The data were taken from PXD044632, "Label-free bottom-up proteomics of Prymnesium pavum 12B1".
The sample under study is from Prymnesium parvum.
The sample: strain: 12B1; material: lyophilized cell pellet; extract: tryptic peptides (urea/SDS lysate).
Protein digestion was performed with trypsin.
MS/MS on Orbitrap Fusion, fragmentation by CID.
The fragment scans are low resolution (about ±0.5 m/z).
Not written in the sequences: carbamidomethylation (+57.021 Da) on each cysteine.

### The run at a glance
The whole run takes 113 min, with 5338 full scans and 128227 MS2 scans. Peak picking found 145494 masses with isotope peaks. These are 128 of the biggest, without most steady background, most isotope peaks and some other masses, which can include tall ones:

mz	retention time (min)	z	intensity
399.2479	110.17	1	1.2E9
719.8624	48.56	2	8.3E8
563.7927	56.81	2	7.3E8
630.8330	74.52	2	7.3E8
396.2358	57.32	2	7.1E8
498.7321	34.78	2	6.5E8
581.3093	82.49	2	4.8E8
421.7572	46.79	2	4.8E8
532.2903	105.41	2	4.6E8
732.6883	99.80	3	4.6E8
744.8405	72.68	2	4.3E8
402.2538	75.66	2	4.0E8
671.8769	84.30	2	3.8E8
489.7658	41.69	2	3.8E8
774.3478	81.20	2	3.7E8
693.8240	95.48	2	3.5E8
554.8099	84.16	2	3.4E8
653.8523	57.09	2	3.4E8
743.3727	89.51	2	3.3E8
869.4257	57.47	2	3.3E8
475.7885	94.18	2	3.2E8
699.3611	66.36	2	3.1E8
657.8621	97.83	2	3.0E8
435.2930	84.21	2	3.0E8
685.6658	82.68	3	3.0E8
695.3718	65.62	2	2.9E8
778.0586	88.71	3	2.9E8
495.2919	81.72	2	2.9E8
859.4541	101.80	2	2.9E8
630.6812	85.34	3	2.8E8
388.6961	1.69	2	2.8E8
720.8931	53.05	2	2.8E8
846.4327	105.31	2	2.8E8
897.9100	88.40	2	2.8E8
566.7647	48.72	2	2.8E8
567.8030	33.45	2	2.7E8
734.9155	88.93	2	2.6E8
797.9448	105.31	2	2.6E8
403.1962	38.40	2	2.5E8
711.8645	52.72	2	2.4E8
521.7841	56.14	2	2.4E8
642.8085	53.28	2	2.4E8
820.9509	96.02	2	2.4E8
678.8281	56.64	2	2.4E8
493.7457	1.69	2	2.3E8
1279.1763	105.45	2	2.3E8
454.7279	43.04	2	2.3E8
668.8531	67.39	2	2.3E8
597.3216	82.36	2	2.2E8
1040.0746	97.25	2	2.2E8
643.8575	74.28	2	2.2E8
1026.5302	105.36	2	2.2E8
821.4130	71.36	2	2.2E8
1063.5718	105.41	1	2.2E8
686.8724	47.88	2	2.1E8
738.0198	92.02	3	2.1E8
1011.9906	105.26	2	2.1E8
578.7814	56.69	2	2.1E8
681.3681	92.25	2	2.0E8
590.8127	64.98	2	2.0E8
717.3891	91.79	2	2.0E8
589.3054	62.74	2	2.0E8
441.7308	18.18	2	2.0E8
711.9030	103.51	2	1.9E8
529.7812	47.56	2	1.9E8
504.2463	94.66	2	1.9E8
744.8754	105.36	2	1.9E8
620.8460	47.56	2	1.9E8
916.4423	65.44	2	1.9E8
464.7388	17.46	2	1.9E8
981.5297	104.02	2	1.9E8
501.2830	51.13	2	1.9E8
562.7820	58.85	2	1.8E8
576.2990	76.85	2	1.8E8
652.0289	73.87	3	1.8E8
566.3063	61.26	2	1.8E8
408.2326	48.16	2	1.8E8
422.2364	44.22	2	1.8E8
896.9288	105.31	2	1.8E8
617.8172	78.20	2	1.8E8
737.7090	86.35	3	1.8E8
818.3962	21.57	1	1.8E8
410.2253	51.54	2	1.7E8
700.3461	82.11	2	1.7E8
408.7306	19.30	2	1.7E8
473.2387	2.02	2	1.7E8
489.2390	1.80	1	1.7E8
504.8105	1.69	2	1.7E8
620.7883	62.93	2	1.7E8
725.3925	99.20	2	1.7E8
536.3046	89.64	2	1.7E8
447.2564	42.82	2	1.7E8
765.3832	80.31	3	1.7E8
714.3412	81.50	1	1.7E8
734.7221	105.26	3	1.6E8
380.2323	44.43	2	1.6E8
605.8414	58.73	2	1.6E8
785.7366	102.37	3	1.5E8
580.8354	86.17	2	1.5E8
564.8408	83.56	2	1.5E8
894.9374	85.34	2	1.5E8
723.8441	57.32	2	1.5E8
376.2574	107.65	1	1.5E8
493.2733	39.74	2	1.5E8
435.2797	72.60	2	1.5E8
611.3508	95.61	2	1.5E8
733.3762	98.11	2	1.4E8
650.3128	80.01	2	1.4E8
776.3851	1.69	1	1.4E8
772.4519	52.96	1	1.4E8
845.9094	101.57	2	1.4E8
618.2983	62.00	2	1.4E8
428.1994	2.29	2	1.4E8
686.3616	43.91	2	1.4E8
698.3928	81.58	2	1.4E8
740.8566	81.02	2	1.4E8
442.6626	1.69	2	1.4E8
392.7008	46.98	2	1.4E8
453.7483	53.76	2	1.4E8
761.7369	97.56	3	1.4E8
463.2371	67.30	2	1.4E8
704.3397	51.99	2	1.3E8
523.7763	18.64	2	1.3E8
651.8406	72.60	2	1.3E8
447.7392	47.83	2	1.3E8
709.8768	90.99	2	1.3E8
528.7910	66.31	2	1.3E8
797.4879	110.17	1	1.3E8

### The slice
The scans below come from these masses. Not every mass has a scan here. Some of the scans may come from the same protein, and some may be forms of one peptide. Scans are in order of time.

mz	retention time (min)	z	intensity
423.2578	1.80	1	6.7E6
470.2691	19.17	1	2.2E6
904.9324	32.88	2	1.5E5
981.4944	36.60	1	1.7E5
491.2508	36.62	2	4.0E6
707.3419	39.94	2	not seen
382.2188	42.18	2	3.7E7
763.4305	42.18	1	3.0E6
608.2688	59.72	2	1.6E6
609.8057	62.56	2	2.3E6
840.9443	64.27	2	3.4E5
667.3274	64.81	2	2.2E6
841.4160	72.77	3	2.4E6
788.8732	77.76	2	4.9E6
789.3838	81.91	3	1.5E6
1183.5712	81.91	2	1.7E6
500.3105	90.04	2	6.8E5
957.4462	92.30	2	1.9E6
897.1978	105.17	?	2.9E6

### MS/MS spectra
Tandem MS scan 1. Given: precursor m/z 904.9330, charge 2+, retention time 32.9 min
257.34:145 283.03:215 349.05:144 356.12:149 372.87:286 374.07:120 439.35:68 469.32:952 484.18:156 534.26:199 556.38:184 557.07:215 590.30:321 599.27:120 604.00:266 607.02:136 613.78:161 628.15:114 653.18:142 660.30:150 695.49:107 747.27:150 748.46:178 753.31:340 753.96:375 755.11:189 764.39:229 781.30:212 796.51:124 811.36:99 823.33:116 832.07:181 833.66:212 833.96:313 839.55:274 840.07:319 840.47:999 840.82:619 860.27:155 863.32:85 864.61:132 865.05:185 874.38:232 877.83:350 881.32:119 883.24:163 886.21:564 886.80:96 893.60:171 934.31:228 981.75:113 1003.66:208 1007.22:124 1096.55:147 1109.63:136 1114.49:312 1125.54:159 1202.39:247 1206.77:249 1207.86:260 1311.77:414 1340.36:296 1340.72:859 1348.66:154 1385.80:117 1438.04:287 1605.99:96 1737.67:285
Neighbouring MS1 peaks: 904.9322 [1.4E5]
Interpretation: AAPEETTQASQPEPPAGK 99%
Interpreted peaks: 469.32: y5, 1340.72: b13, 1311.77: y13, 833.96: y16^2, 1114.49: b11, 1737.67: y17, 1096.55: b11-H2O, 257.34: y3-H2O, 1109.63: y11, 599.27: b6, 881.32: b9-H2O, 823.33: y8, 981.75: y10, 695.49: y7, 811.36: b8-NH3

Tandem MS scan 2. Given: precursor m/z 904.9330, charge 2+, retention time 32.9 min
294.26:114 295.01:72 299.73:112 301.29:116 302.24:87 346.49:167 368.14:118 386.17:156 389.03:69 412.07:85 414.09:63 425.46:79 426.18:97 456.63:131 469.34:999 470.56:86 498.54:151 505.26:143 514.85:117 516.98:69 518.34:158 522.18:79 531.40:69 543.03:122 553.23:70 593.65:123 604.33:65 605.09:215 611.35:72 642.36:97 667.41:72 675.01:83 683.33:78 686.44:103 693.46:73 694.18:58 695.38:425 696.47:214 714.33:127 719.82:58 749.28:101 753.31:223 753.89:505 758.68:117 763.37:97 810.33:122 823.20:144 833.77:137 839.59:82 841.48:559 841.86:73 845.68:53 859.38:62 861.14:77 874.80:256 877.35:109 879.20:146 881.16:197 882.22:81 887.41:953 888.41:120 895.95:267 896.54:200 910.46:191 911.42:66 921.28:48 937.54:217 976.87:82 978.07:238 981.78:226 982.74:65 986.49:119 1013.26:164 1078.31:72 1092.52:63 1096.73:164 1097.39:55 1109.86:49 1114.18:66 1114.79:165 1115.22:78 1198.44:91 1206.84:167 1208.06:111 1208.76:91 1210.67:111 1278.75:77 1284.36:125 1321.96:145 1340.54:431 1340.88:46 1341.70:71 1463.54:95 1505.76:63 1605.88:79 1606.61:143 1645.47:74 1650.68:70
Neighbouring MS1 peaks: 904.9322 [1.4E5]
Same precursor as scan 1 and at about the same time. The peaks in common include that scan's b13, y5, y7 and y10.
Interpretation: AAPEETTQASQPEPPAGK 99%
Interpreted peaks: 469.34: y5, 1340.54: b13, 695.38: y7, 895.95: precursor-H2O^2, 981.78: y10, 696.47: y7+i, 910.46: y9, 810.33: b8-H2O, 986.49: b10, 1210.67: y12, 1605.88: b16, 683.33: b7-NH3, 911.42: y9+i, 982.74: y10+i, 1092.52: y11-NH3, 1097.39: b11-NH3

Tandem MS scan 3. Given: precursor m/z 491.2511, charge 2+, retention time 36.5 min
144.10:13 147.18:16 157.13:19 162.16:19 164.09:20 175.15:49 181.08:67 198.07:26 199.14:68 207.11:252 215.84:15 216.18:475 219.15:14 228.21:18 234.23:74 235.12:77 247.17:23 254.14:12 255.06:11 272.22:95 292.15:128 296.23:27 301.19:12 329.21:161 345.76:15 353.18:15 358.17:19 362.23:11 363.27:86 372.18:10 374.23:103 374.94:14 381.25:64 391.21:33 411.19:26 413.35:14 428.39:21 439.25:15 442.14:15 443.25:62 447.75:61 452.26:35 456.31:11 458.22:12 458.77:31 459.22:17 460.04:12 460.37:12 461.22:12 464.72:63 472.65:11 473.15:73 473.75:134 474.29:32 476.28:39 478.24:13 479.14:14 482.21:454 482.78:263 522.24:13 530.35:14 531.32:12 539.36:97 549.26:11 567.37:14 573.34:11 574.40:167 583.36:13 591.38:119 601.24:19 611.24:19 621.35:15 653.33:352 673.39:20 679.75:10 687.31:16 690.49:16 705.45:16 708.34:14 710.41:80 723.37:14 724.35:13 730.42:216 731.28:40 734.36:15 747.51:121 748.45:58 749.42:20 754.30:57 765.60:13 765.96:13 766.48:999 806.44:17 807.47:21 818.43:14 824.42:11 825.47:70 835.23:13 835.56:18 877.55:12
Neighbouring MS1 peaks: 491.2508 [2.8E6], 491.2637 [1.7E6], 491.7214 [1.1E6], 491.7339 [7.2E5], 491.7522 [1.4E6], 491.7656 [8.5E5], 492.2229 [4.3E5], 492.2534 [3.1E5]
Interpretation: SQLNSAFSK 99%
Interpreted peaks: 766.48: y7, 216.18: b2, 482.21: precursor-H2O^2, 653.33: y6, 730.42: b7-H2O, 329.21: b3, 539.36: y5, 363.27: y3-H2O, 234.23: y2, 199.14: b2-NH3, 381.25: y3, 443.25: b4, 731.28: b7-H2O+i, 452.26: y4, 198.07: b2-H2O, 807.47: a8

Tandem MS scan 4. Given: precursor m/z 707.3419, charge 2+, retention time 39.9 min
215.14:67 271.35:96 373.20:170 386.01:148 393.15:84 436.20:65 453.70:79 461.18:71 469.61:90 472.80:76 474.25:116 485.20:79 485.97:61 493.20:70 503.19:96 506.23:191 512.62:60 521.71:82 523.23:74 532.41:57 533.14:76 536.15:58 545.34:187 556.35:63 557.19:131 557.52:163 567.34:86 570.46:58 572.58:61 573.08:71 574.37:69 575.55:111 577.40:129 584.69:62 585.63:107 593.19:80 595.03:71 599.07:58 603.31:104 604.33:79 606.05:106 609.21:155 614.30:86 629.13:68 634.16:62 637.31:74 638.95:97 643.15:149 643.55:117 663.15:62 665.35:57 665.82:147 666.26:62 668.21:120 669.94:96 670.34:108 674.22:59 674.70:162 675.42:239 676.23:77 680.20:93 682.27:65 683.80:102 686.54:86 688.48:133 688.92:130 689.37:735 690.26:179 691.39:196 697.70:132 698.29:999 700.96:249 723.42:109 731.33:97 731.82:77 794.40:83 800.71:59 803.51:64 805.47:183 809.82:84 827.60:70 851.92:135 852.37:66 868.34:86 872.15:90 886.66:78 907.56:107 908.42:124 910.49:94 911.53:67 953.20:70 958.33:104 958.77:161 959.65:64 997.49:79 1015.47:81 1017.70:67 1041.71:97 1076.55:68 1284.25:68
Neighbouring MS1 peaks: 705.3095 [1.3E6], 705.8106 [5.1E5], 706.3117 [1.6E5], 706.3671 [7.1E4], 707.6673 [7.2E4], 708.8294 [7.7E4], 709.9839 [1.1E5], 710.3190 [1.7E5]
Interpretation: unassigned

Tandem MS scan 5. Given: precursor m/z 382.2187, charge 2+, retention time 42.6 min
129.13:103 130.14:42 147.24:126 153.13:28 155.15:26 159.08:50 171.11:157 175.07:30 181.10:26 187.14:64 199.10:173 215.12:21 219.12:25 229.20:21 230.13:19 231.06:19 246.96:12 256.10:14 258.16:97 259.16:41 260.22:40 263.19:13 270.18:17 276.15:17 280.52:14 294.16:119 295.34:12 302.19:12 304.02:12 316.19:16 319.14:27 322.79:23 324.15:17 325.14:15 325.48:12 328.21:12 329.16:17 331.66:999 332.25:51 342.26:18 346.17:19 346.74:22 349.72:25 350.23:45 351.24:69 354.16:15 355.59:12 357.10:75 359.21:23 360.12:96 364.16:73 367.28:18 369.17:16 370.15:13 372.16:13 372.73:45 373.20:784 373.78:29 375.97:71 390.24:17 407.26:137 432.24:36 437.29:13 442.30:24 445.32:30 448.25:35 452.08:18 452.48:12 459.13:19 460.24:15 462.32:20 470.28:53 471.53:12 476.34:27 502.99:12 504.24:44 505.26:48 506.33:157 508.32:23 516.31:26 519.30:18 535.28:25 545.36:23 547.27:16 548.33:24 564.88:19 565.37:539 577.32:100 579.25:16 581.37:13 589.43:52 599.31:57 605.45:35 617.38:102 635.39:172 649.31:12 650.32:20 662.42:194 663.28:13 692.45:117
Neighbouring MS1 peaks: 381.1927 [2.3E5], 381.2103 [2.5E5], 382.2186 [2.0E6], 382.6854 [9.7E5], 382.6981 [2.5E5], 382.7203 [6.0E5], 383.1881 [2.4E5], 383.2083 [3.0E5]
Interpretation: TPGTLFK 90%
Interpreted peaks: 331.66: y6^2, 373.20: precursor-H2O^2, 565.37: y5, 662.42: y6, 199.10: b2, 171.11: a2, 407.26: y3, 147.24: y1, 294.16: y2, 129.13: y1-H2O, 617.38: b6, 357.10: b4, 599.31: b6-H2O, 470.28: b5, 181.10: b2-H2O, 442.30: a5, 548.33: y5-NH3, 508.32: y4, 663.28: y6+i

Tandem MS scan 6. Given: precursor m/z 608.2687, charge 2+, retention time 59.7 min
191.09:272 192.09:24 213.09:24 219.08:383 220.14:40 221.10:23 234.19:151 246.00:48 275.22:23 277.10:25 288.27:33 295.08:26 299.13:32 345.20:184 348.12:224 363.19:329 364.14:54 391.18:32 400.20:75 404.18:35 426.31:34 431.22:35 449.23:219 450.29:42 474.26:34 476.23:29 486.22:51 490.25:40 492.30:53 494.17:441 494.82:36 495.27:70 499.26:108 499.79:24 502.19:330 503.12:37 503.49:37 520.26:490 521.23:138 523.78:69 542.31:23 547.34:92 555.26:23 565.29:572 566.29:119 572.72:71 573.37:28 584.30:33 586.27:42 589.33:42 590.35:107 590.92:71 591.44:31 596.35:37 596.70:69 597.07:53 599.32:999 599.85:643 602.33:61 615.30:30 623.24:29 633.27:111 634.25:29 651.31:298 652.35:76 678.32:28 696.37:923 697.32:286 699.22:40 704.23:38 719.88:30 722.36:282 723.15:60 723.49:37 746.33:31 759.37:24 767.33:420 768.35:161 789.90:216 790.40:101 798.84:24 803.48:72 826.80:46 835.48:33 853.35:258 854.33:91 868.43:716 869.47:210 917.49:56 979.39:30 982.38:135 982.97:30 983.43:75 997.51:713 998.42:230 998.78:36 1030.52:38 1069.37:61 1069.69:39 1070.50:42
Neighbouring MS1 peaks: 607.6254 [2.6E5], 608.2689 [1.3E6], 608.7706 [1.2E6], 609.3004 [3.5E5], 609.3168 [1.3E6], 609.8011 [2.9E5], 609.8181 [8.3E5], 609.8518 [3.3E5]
Interpretation: AFETAMAMESK 99%
Interpreted peaks: 599.32: precursor-H2O^2, 696.37: y6, 868.43: y8, 997.51: y9, 565.29: y5, 520.26: b5, 494.17: y4, 767.33: y7, 219.08: b2, 502.19: b5-H2O, 363.19: y3, 651.31: b6, 697.32: y6+i, 722.36: b7, 191.09: a2, 853.35: b8, 998.42: y9+i, 348.12: b3, 449.23: b4, 869.47: y8+i, 345.20: y3-H2O, 768.35: y7+i, 234.19: y2, 521.23: b5+i, 982.38: b9, 566.29: y5+i, 633.27: b6-H2O, 499.26: y9^2, 547.34: y5-H2O, 854.33: b8+i, 652.35: b6+i, 1069.37: b10, 364.14: y3+i, 492.30: a5, 450.29: b4+i, 704.23: b7-H2O, 503.12: b5-H2O+i, 431.22: b4-H2O, 634.25: b6-H2O+i, 476.23: y4-H2O, 678.32: y6-H2O

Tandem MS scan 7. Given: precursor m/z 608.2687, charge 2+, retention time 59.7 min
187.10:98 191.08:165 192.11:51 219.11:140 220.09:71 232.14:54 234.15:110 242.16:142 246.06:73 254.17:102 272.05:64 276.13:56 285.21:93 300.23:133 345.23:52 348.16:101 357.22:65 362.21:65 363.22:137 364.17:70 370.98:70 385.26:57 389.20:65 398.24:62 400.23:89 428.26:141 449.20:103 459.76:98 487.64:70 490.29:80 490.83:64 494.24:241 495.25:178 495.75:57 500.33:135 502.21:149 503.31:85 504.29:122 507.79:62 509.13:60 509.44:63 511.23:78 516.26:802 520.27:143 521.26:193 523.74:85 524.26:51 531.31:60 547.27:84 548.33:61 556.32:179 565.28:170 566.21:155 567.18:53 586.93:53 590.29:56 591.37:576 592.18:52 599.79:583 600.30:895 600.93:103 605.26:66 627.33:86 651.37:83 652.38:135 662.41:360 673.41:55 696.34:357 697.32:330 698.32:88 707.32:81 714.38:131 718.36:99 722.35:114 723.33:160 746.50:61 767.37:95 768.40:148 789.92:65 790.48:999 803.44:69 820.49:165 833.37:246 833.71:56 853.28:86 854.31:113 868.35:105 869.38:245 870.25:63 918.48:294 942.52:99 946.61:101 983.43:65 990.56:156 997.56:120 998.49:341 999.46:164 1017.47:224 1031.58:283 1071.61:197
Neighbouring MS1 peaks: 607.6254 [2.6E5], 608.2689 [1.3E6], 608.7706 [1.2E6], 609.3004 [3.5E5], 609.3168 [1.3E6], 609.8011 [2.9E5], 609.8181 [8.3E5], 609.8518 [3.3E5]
Same precursor as scan 6 and at about the same time. Recurring here: scan 6's y2, y3, y4, y5, y6, y7, y8 and y9.
Interpretation: AFETAMAMESK 99%
Interpreted peaks: 696.34: y6, 494.24: y4, 565.28: y5, 191.08: a2, 502.21: b5-H2O, 520.27: b5, 219.11: b2, 363.22: y3, 997.56: y9, 722.35: b7, 234.15: y2, 868.35: y8, 449.20: b4, 348.16: b3, 767.37: y7, 853.28: b8, 547.27: y5-H2O, 651.37: b6, 345.23: y3-H2O

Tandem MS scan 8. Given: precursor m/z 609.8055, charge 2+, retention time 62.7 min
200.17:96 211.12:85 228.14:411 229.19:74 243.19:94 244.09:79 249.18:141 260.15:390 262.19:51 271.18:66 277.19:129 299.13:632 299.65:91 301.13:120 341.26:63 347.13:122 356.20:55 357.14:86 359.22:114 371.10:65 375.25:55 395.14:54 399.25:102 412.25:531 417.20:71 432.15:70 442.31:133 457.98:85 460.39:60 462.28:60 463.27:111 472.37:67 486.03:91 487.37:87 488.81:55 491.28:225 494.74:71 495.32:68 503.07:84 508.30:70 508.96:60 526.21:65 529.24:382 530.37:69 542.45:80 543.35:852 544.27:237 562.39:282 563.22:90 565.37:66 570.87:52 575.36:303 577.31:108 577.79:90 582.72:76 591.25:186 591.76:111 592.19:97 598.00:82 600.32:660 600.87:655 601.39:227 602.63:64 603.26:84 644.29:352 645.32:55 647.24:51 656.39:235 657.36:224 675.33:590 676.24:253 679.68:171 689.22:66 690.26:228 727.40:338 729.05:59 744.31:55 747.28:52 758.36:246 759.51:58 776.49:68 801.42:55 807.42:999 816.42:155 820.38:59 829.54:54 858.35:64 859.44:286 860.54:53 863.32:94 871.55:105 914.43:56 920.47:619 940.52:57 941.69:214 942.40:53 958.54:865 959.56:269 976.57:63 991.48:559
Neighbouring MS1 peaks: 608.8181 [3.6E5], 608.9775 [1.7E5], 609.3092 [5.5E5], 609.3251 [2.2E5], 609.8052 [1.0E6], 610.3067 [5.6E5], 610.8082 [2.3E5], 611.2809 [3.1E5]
Interpretation: NLAIYDGPEAR 99%
Interpreted peaks: 807.42: y7, 600.32: precursor-H2O^2, 299.13: b3, 920.47: y8, 991.48: y9, 412.25: b4, 228.14: b2, 529.24: y5, 644.29: y6, 575.36: b5, 690.26: b6, 816.42: a8, 200.17: a2, 357.14: y3-H2O, 211.12: b2-NH3, 530.37: y5+i, 472.37: y4, 271.18: a3, 375.25: y3, 645.32: y6+i, 747.28: b7

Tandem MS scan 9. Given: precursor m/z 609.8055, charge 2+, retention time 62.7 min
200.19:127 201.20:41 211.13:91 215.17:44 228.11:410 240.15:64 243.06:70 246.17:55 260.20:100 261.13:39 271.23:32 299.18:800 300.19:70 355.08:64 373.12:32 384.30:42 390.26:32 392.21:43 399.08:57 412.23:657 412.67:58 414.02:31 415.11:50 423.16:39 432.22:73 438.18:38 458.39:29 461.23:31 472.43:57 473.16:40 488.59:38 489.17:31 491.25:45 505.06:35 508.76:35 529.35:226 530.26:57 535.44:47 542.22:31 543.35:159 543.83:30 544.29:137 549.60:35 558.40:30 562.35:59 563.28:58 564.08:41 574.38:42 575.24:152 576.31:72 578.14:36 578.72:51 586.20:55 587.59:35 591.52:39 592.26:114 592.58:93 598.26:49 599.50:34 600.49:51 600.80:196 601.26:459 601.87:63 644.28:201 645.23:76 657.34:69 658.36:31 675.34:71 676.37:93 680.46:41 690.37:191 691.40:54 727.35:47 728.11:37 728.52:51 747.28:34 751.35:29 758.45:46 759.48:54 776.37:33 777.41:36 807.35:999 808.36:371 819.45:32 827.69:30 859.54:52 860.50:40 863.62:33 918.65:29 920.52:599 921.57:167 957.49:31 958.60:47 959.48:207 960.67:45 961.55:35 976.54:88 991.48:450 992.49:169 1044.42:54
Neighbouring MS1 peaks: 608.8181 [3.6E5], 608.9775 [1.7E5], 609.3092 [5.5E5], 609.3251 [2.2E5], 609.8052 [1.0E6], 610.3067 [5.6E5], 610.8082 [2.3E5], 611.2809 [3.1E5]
The same precursor as scan 8 and at about the same time. Recurring here: that scan's b5, b6, b7, y5, y6, y7, y8 and y9.
Interpretation: NLAIYDGPEAR 99%
Interpreted peaks: 807.35: y7, 299.18: b3, 412.23: b4, 920.52: y8, 601.26: precursor-H2O^2, 991.48: y9, 228.11: b2, 808.36: y7+i, 529.35: y5, 644.28: y6, 690.37: b6, 992.49: y9+i, 921.57: y8+i, 575.24: b5, 200.19: a2, 211.13: b2-NH3, 645.23: y6+i, 576.31: b5+i, 530.26: y5+i, 246.17: y2, 691.40: b6+i, 1044.42: b10, 384.30: a4, 747.28: b7, 271.23: a3

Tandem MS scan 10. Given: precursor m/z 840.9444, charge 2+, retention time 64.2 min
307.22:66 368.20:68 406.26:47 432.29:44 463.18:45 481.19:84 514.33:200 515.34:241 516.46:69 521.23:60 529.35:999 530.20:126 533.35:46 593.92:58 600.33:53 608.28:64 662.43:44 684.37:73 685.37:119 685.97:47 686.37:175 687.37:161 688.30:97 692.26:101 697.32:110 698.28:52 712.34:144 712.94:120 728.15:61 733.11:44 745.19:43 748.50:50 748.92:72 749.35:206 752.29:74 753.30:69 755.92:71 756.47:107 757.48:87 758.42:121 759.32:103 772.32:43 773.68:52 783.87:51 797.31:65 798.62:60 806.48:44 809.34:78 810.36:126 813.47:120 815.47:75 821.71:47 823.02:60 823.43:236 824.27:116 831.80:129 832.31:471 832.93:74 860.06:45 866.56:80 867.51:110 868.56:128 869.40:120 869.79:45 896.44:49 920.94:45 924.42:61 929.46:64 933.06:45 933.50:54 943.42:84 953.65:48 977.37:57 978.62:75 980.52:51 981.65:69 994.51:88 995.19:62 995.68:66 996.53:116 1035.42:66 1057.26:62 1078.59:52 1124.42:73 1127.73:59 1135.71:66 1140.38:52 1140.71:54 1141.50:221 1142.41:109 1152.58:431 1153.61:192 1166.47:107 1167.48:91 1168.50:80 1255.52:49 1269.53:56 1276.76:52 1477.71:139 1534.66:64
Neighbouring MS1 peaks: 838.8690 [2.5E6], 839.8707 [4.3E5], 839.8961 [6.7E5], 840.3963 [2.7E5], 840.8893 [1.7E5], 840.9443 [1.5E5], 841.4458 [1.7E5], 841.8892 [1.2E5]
Interpretation: GLSPAQALQQSAPPSTK 99%
Interpreted peaks: 529.35: y5, 832.31: precursor-H2O^2, 1152.58: b12, 1153.61: b12+i, 712.34: y14^2, 530.20: y5+i, 994.51: b10, 943.42: y9, 866.56: b9, 815.47: y8, 1135.71: b12-NH3, 608.28: b7-NH3, 1534.66: b16, 1127.73: y11, 600.33: y6, 1255.52: y12, 432.29: y4

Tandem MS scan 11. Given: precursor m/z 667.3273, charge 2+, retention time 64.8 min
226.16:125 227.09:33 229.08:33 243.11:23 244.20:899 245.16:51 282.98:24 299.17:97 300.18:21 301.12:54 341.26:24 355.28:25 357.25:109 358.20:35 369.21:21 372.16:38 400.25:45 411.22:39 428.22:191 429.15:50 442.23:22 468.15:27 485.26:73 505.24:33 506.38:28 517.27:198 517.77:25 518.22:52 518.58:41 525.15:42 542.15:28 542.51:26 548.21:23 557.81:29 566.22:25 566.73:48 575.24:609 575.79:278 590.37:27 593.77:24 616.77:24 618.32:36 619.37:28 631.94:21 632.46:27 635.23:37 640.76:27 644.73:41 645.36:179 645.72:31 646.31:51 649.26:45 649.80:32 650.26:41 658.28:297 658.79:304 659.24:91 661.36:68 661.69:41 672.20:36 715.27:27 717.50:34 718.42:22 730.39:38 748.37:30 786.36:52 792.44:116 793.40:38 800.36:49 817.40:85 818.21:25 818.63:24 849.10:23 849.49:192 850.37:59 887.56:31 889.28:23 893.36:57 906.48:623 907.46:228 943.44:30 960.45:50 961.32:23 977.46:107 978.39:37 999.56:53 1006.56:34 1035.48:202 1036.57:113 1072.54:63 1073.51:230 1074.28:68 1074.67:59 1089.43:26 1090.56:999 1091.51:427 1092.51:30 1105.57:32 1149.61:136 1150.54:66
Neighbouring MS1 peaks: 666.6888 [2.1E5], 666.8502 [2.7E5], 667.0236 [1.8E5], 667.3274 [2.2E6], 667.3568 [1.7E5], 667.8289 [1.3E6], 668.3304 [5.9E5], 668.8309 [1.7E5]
Interpretation: AINEGGFQCIPK 99%
Interpreted peaks: 1090.56: b10, 244.20: y2, 906.48: y8, 575.24: y10^2, 1091.51: b10+i, 658.79: precursor-H2O^2, 1073.51: b10-NH3, 907.46: y8+i, 1035.48: y9, 517.27: y4, 849.49: y7, 428.22: b4, 645.36: y5, 1149.61: y10, 226.16: y2-H2O, 792.44: y6, 1036.57: y9+i, 357.25: y3, 977.46: b9, 299.17: b3, 817.40: b8, 485.26: b5, 1150.54: y10+i, 1072.54: b10-H2O, 850.37: y7+i, 960.45: b9-NH3, 429.15: b4+i, 800.36: b8-NH3, 400.25: a4, 411.22: b4-NH3, 793.40: y6+i, 978.39: b9+i, 358.20: y3+i, 468.15: b5-NH3, 818.21: b8+i, 961.32: b9-NH3+i

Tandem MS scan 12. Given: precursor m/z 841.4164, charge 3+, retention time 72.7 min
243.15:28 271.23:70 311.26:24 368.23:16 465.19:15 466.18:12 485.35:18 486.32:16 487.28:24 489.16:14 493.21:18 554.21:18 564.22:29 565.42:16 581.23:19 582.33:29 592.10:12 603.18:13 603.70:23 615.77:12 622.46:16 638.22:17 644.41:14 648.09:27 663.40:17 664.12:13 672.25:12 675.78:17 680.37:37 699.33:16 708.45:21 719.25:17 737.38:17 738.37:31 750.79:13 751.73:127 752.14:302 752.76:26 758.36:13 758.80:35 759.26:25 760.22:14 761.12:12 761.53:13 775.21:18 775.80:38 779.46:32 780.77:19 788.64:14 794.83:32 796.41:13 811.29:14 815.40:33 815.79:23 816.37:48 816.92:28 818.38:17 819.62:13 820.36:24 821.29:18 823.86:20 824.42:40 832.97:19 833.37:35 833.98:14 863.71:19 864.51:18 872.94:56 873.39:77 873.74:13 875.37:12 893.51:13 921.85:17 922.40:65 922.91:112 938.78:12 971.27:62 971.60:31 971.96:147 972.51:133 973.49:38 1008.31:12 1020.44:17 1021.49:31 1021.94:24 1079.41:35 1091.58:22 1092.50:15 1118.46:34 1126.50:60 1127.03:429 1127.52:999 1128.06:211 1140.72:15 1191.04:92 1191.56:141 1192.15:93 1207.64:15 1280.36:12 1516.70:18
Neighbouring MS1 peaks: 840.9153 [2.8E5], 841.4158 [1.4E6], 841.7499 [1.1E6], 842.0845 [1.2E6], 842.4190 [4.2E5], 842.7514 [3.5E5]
Interpretation: AAGAPNVVVLDTEPTDGVESDGPRR 90%
Interpreted peaks: 1127.03: y21^2, 971.96: y18^2, 972.51: y9, 751.73: y21^3, 1191.04: y23^2, 271.23: b4, 816.37: y7, 973.49: y9+i, 680.37: b8, 779.46: b9, 564.22: b7-NH3, 815.79: y15^2, 1091.58: b12-NH3, 1092.50: b12-NH3+i

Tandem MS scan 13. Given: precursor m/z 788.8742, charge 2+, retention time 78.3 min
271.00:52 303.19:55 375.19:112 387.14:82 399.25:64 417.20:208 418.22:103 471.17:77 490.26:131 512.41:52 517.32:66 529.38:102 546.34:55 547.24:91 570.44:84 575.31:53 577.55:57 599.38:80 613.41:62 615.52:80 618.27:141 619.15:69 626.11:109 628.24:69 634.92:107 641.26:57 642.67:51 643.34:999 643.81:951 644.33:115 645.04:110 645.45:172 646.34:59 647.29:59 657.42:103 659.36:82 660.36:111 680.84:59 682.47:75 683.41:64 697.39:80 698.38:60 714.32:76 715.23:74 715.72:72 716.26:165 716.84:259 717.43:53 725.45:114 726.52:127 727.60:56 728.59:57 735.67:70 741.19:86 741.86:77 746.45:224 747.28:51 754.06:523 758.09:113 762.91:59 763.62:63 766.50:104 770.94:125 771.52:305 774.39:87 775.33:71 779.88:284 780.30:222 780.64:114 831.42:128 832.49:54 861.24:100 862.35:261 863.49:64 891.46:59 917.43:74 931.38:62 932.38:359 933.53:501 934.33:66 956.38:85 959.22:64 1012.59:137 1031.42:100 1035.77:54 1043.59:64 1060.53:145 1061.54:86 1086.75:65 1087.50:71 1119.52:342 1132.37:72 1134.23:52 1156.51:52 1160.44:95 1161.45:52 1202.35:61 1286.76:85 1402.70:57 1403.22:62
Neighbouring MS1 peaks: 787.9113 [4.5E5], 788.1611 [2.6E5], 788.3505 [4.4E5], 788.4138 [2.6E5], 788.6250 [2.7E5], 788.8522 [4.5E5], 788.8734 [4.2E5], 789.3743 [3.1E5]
Interpretation: SGFPQQWQQDSLR 99%
Interpreted peaks: 643.34: y10^2, 932.38: y7, 779.88: precursor-H2O^2, 716.84: y11^2, 746.45: y6, 645.45: b6, 1060.53: y8, 618.27: y5, 490.26: y4, 831.42: b7, 375.19: y3, 1061.54: y8+i, 1087.50: b9, 628.24: b6-NH3, 619.15: y5+i, 517.32: b5, 1043.59: y8-NH3, 646.34: b6+i, 1402.70: b12, 832.49: b7+i, 747.28: y6+i

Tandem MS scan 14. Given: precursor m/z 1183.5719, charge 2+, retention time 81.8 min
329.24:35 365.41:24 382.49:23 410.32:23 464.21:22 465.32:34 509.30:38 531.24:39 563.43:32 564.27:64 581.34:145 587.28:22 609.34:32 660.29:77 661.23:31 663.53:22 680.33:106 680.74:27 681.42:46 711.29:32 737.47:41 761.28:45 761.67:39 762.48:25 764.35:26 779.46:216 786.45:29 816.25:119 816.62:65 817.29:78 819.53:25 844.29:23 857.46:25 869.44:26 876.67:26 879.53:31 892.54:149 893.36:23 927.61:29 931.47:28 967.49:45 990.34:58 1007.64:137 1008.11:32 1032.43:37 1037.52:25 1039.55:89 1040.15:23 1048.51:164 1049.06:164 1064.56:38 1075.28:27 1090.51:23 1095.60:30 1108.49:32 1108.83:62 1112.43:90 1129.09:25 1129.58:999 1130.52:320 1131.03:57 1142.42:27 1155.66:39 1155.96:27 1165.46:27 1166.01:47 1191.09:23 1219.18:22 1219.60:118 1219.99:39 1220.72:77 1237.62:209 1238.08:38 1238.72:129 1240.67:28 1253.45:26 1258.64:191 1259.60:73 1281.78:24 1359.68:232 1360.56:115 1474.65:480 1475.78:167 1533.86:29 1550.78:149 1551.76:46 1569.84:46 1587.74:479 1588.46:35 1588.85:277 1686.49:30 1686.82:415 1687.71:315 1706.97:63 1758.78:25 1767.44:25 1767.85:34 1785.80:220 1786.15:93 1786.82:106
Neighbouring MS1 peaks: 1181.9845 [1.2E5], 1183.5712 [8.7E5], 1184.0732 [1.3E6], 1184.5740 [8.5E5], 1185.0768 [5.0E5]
Compared with scan 12, this peptide measures about 156.10 Da lighter. Recurring here: that scan's b9. Shifted by that mass, divided by the ion's charge: that scan's y7 to 660.29 (y6 here), y9 to 816.25 (y8 here), y21^2 to 1048.51 (y20^2 here).
Interpretation: AAGAPNVVVLDTEPTDGVESDGPR 99%
Interpreted peaks: 1129.58: y11, 1474.65: y14, 1587.74: y15, 1686.82: y16, 1130.52: y11+i, 1687.71: y16+i, 1359.68: y13, 1785.80: y17, 779.46: b9, 1237.62: b13, 1258.64: y12, 1475.78: y14+i, 1048.51: y20^2, 1550.78: b16, 892.54: b10, 581.34: b7, 1007.64: b11, 816.25: y8, 1219.60: b13-H2O, 1360.56: y13+i, 680.33: b8 or y13^2, 1112.43: y11-NH3 or y22^2, 1039.55: y20-H2O^2, 660.29: y6, 1259.60: y12+i, 564.27: b7-NH3, 1706.97: b18, 1551.76: b16+i, 531.24: y5, 1032.43: y10, 329.24: y3, 465.32: b6-NH3, 1767.85: y17-H2O, 563.43: b7-H2O, 661.23: y6+i, 1533.86: b16-NH3, 931.47: y9, 893.36: b10+i, 464.21: b6-H2O

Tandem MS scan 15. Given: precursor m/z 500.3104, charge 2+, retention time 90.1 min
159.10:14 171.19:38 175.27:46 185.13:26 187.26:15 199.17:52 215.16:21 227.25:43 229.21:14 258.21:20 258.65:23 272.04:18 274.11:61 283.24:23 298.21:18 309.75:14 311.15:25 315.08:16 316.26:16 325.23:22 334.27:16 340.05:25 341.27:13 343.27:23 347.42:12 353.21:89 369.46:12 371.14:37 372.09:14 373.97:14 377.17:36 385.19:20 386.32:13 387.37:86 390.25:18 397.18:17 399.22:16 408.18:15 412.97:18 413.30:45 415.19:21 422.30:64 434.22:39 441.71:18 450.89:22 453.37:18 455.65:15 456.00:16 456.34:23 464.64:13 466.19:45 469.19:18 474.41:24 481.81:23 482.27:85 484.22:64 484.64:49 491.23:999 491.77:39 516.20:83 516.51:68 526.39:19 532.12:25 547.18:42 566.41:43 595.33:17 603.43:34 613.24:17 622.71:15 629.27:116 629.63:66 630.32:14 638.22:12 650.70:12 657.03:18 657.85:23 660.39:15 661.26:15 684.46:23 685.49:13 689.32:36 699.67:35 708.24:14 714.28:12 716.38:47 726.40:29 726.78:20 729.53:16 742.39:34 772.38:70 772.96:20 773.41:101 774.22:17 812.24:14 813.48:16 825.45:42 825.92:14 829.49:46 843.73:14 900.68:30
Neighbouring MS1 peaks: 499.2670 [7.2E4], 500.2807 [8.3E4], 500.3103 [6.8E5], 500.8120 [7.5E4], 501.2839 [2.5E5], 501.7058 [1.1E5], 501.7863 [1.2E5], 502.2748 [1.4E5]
Interpretation: VGTLLELVR 85% or AVLLSELVR 10%
Interpreted peaks, taking the likeliest candidate: 491.23: precursor-H2O^2, 629.27: y5, 353.21: b4-H2O, 387.37: y3, 516.20: y4, 484.22: b5, 274.11: y2, 175.27: y1, 371.14: b4, 900.68: y8, 726.40: b7, 258.21: b3

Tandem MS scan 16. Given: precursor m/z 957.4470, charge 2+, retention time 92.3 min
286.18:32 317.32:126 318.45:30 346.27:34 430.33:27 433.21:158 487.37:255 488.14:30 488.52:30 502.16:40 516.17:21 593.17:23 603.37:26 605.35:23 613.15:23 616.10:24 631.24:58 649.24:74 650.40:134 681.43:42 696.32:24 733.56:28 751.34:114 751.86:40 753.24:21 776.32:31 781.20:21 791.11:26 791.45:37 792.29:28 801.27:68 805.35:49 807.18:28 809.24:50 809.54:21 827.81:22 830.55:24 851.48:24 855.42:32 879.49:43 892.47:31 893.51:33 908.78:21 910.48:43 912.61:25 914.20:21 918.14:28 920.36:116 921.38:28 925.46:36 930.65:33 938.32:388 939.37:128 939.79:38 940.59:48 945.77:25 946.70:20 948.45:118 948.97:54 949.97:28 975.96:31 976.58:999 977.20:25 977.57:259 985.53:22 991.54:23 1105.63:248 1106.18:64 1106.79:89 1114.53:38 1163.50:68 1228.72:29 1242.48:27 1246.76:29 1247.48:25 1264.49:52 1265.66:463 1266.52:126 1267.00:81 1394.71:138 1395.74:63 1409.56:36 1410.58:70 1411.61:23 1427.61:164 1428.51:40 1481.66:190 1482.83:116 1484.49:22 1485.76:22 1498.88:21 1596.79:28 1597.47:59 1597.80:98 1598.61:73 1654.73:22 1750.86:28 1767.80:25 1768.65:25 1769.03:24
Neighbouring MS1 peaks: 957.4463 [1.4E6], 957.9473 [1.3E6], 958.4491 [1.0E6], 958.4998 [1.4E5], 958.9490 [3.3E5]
Interpretation: FGLDSECEPQTYGIGLK 99%
Interpreted peaks: 976.58: y9, 1265.66: y11, 938.32: b8, 487.37: y5, 1105.63: y10, 1481.66: y13, 1427.61: b12, 433.21: b4, 1394.71: y12, 650.40: y6, 939.37: b8+i, 317.32: y3, 1266.52: y11+i, 948.45: precursor-H2O^2, 920.36: b8-H2O, 1482.83: y13+i, 751.34: y7, 1597.80: b14, 649.24: b6, 1598.61: b14+i, 1410.58: b12-NH3, 1163.50: b10, 1395.74: y12+i, 631.24: b6-H2O, 1264.49: b11, 879.49: y8, 502.16: b5-H2O, 1428.51: b12+i, 791.45: b7-H2O, 1409.56: b12-H2O, 855.42: y15^2, 921.38: b8-H2O+i, 1596.79: y14, 1750.86: b16-NH3, 430.33: y4, 1768.65: b16+i, 1247.48: b11-NH3, 1767.80: b16, 1411.61: b12-NH3+i, 1654.73: b15

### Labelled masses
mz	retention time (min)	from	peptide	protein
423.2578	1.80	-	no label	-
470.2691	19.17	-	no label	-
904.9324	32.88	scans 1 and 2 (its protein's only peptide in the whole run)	AAPEETTQASQPEPPAGK	F-box/LRR-repeat protein 15-like leucin rich repeat domain-containing protein (A0AB34J1E9) (rests on one peptide)
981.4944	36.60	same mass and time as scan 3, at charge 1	SQLNSAFSK	Uncharacterized protein (A0AB34JJX3)
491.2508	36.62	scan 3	SQLNSAFSK	Uncharacterized protein (A0AB34JJX3)
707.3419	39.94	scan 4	no label	-
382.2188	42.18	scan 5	TPGTLFK	Carboxylic ester hydrolase (A0AB34JN88)
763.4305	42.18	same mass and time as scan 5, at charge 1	TPGTLFK	Carboxylic ester hydrolase (A0AB34JN88)
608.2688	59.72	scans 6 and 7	AFETAMAMESK	Uncharacterized protein (A0AB34JJX3)
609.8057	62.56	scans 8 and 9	NLAIYDGPEAR	Electron transfer flavoprotein-ubiquinone oxidoreductase (A0AB34IT03)
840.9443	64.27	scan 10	GLSPAQALQQSAPPSTK	Uncharacterized protein (A0AB34IWI0)
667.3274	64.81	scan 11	AINEGGFQCIPK	Electron transfer flavoprotein-ubiquinone oxidoreductase (A0AB34IT03)
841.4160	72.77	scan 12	AAGAPNVVVLDTEPTDGVESDGPRR	Uncharacterized protein (A0AB34JJX3)
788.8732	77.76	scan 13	SGFPQQWQQDSLR	Uncharacterized protein (A0AB34JJX3)
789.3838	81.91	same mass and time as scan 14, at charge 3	AAGAPNVVVLDTEPTDGVESDGPR	Uncharacterized protein (A0AB34JJX3)
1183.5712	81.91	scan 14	AAGAPNVVVLDTEPTDGVESDGPR	Uncharacterized protein (A0AB34JJX3)
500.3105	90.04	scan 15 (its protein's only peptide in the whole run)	VGTLLELVR	DUF1995 domain-containing protein (A0AB34JXM2) (rests on one peptide)
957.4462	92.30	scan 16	FGLDSECEPQTYGIGLK	Electron transfer flavoprotein-ubiquinone oxidoreductase (A0AB34IT03)
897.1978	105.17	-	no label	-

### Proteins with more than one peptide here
- Scans 3, 6, 7, 12, 13 and 14: 5 peptides of Uncharacterized protein (AB1Y20_021366, A0AB34JJX3). These scans cover residues 123-147, 327-337, 430-442 and 467-475 of its 579 residues.
- Scans 8, 9, 11 and 16: 3 peptides of Electron transfer flavoprotein-ubiquinone oxidoreductase (AB1Y20_007955, A0AB34IT03). These scans cover residues 245-261, 352-363 and 549-559 of its 617 residues.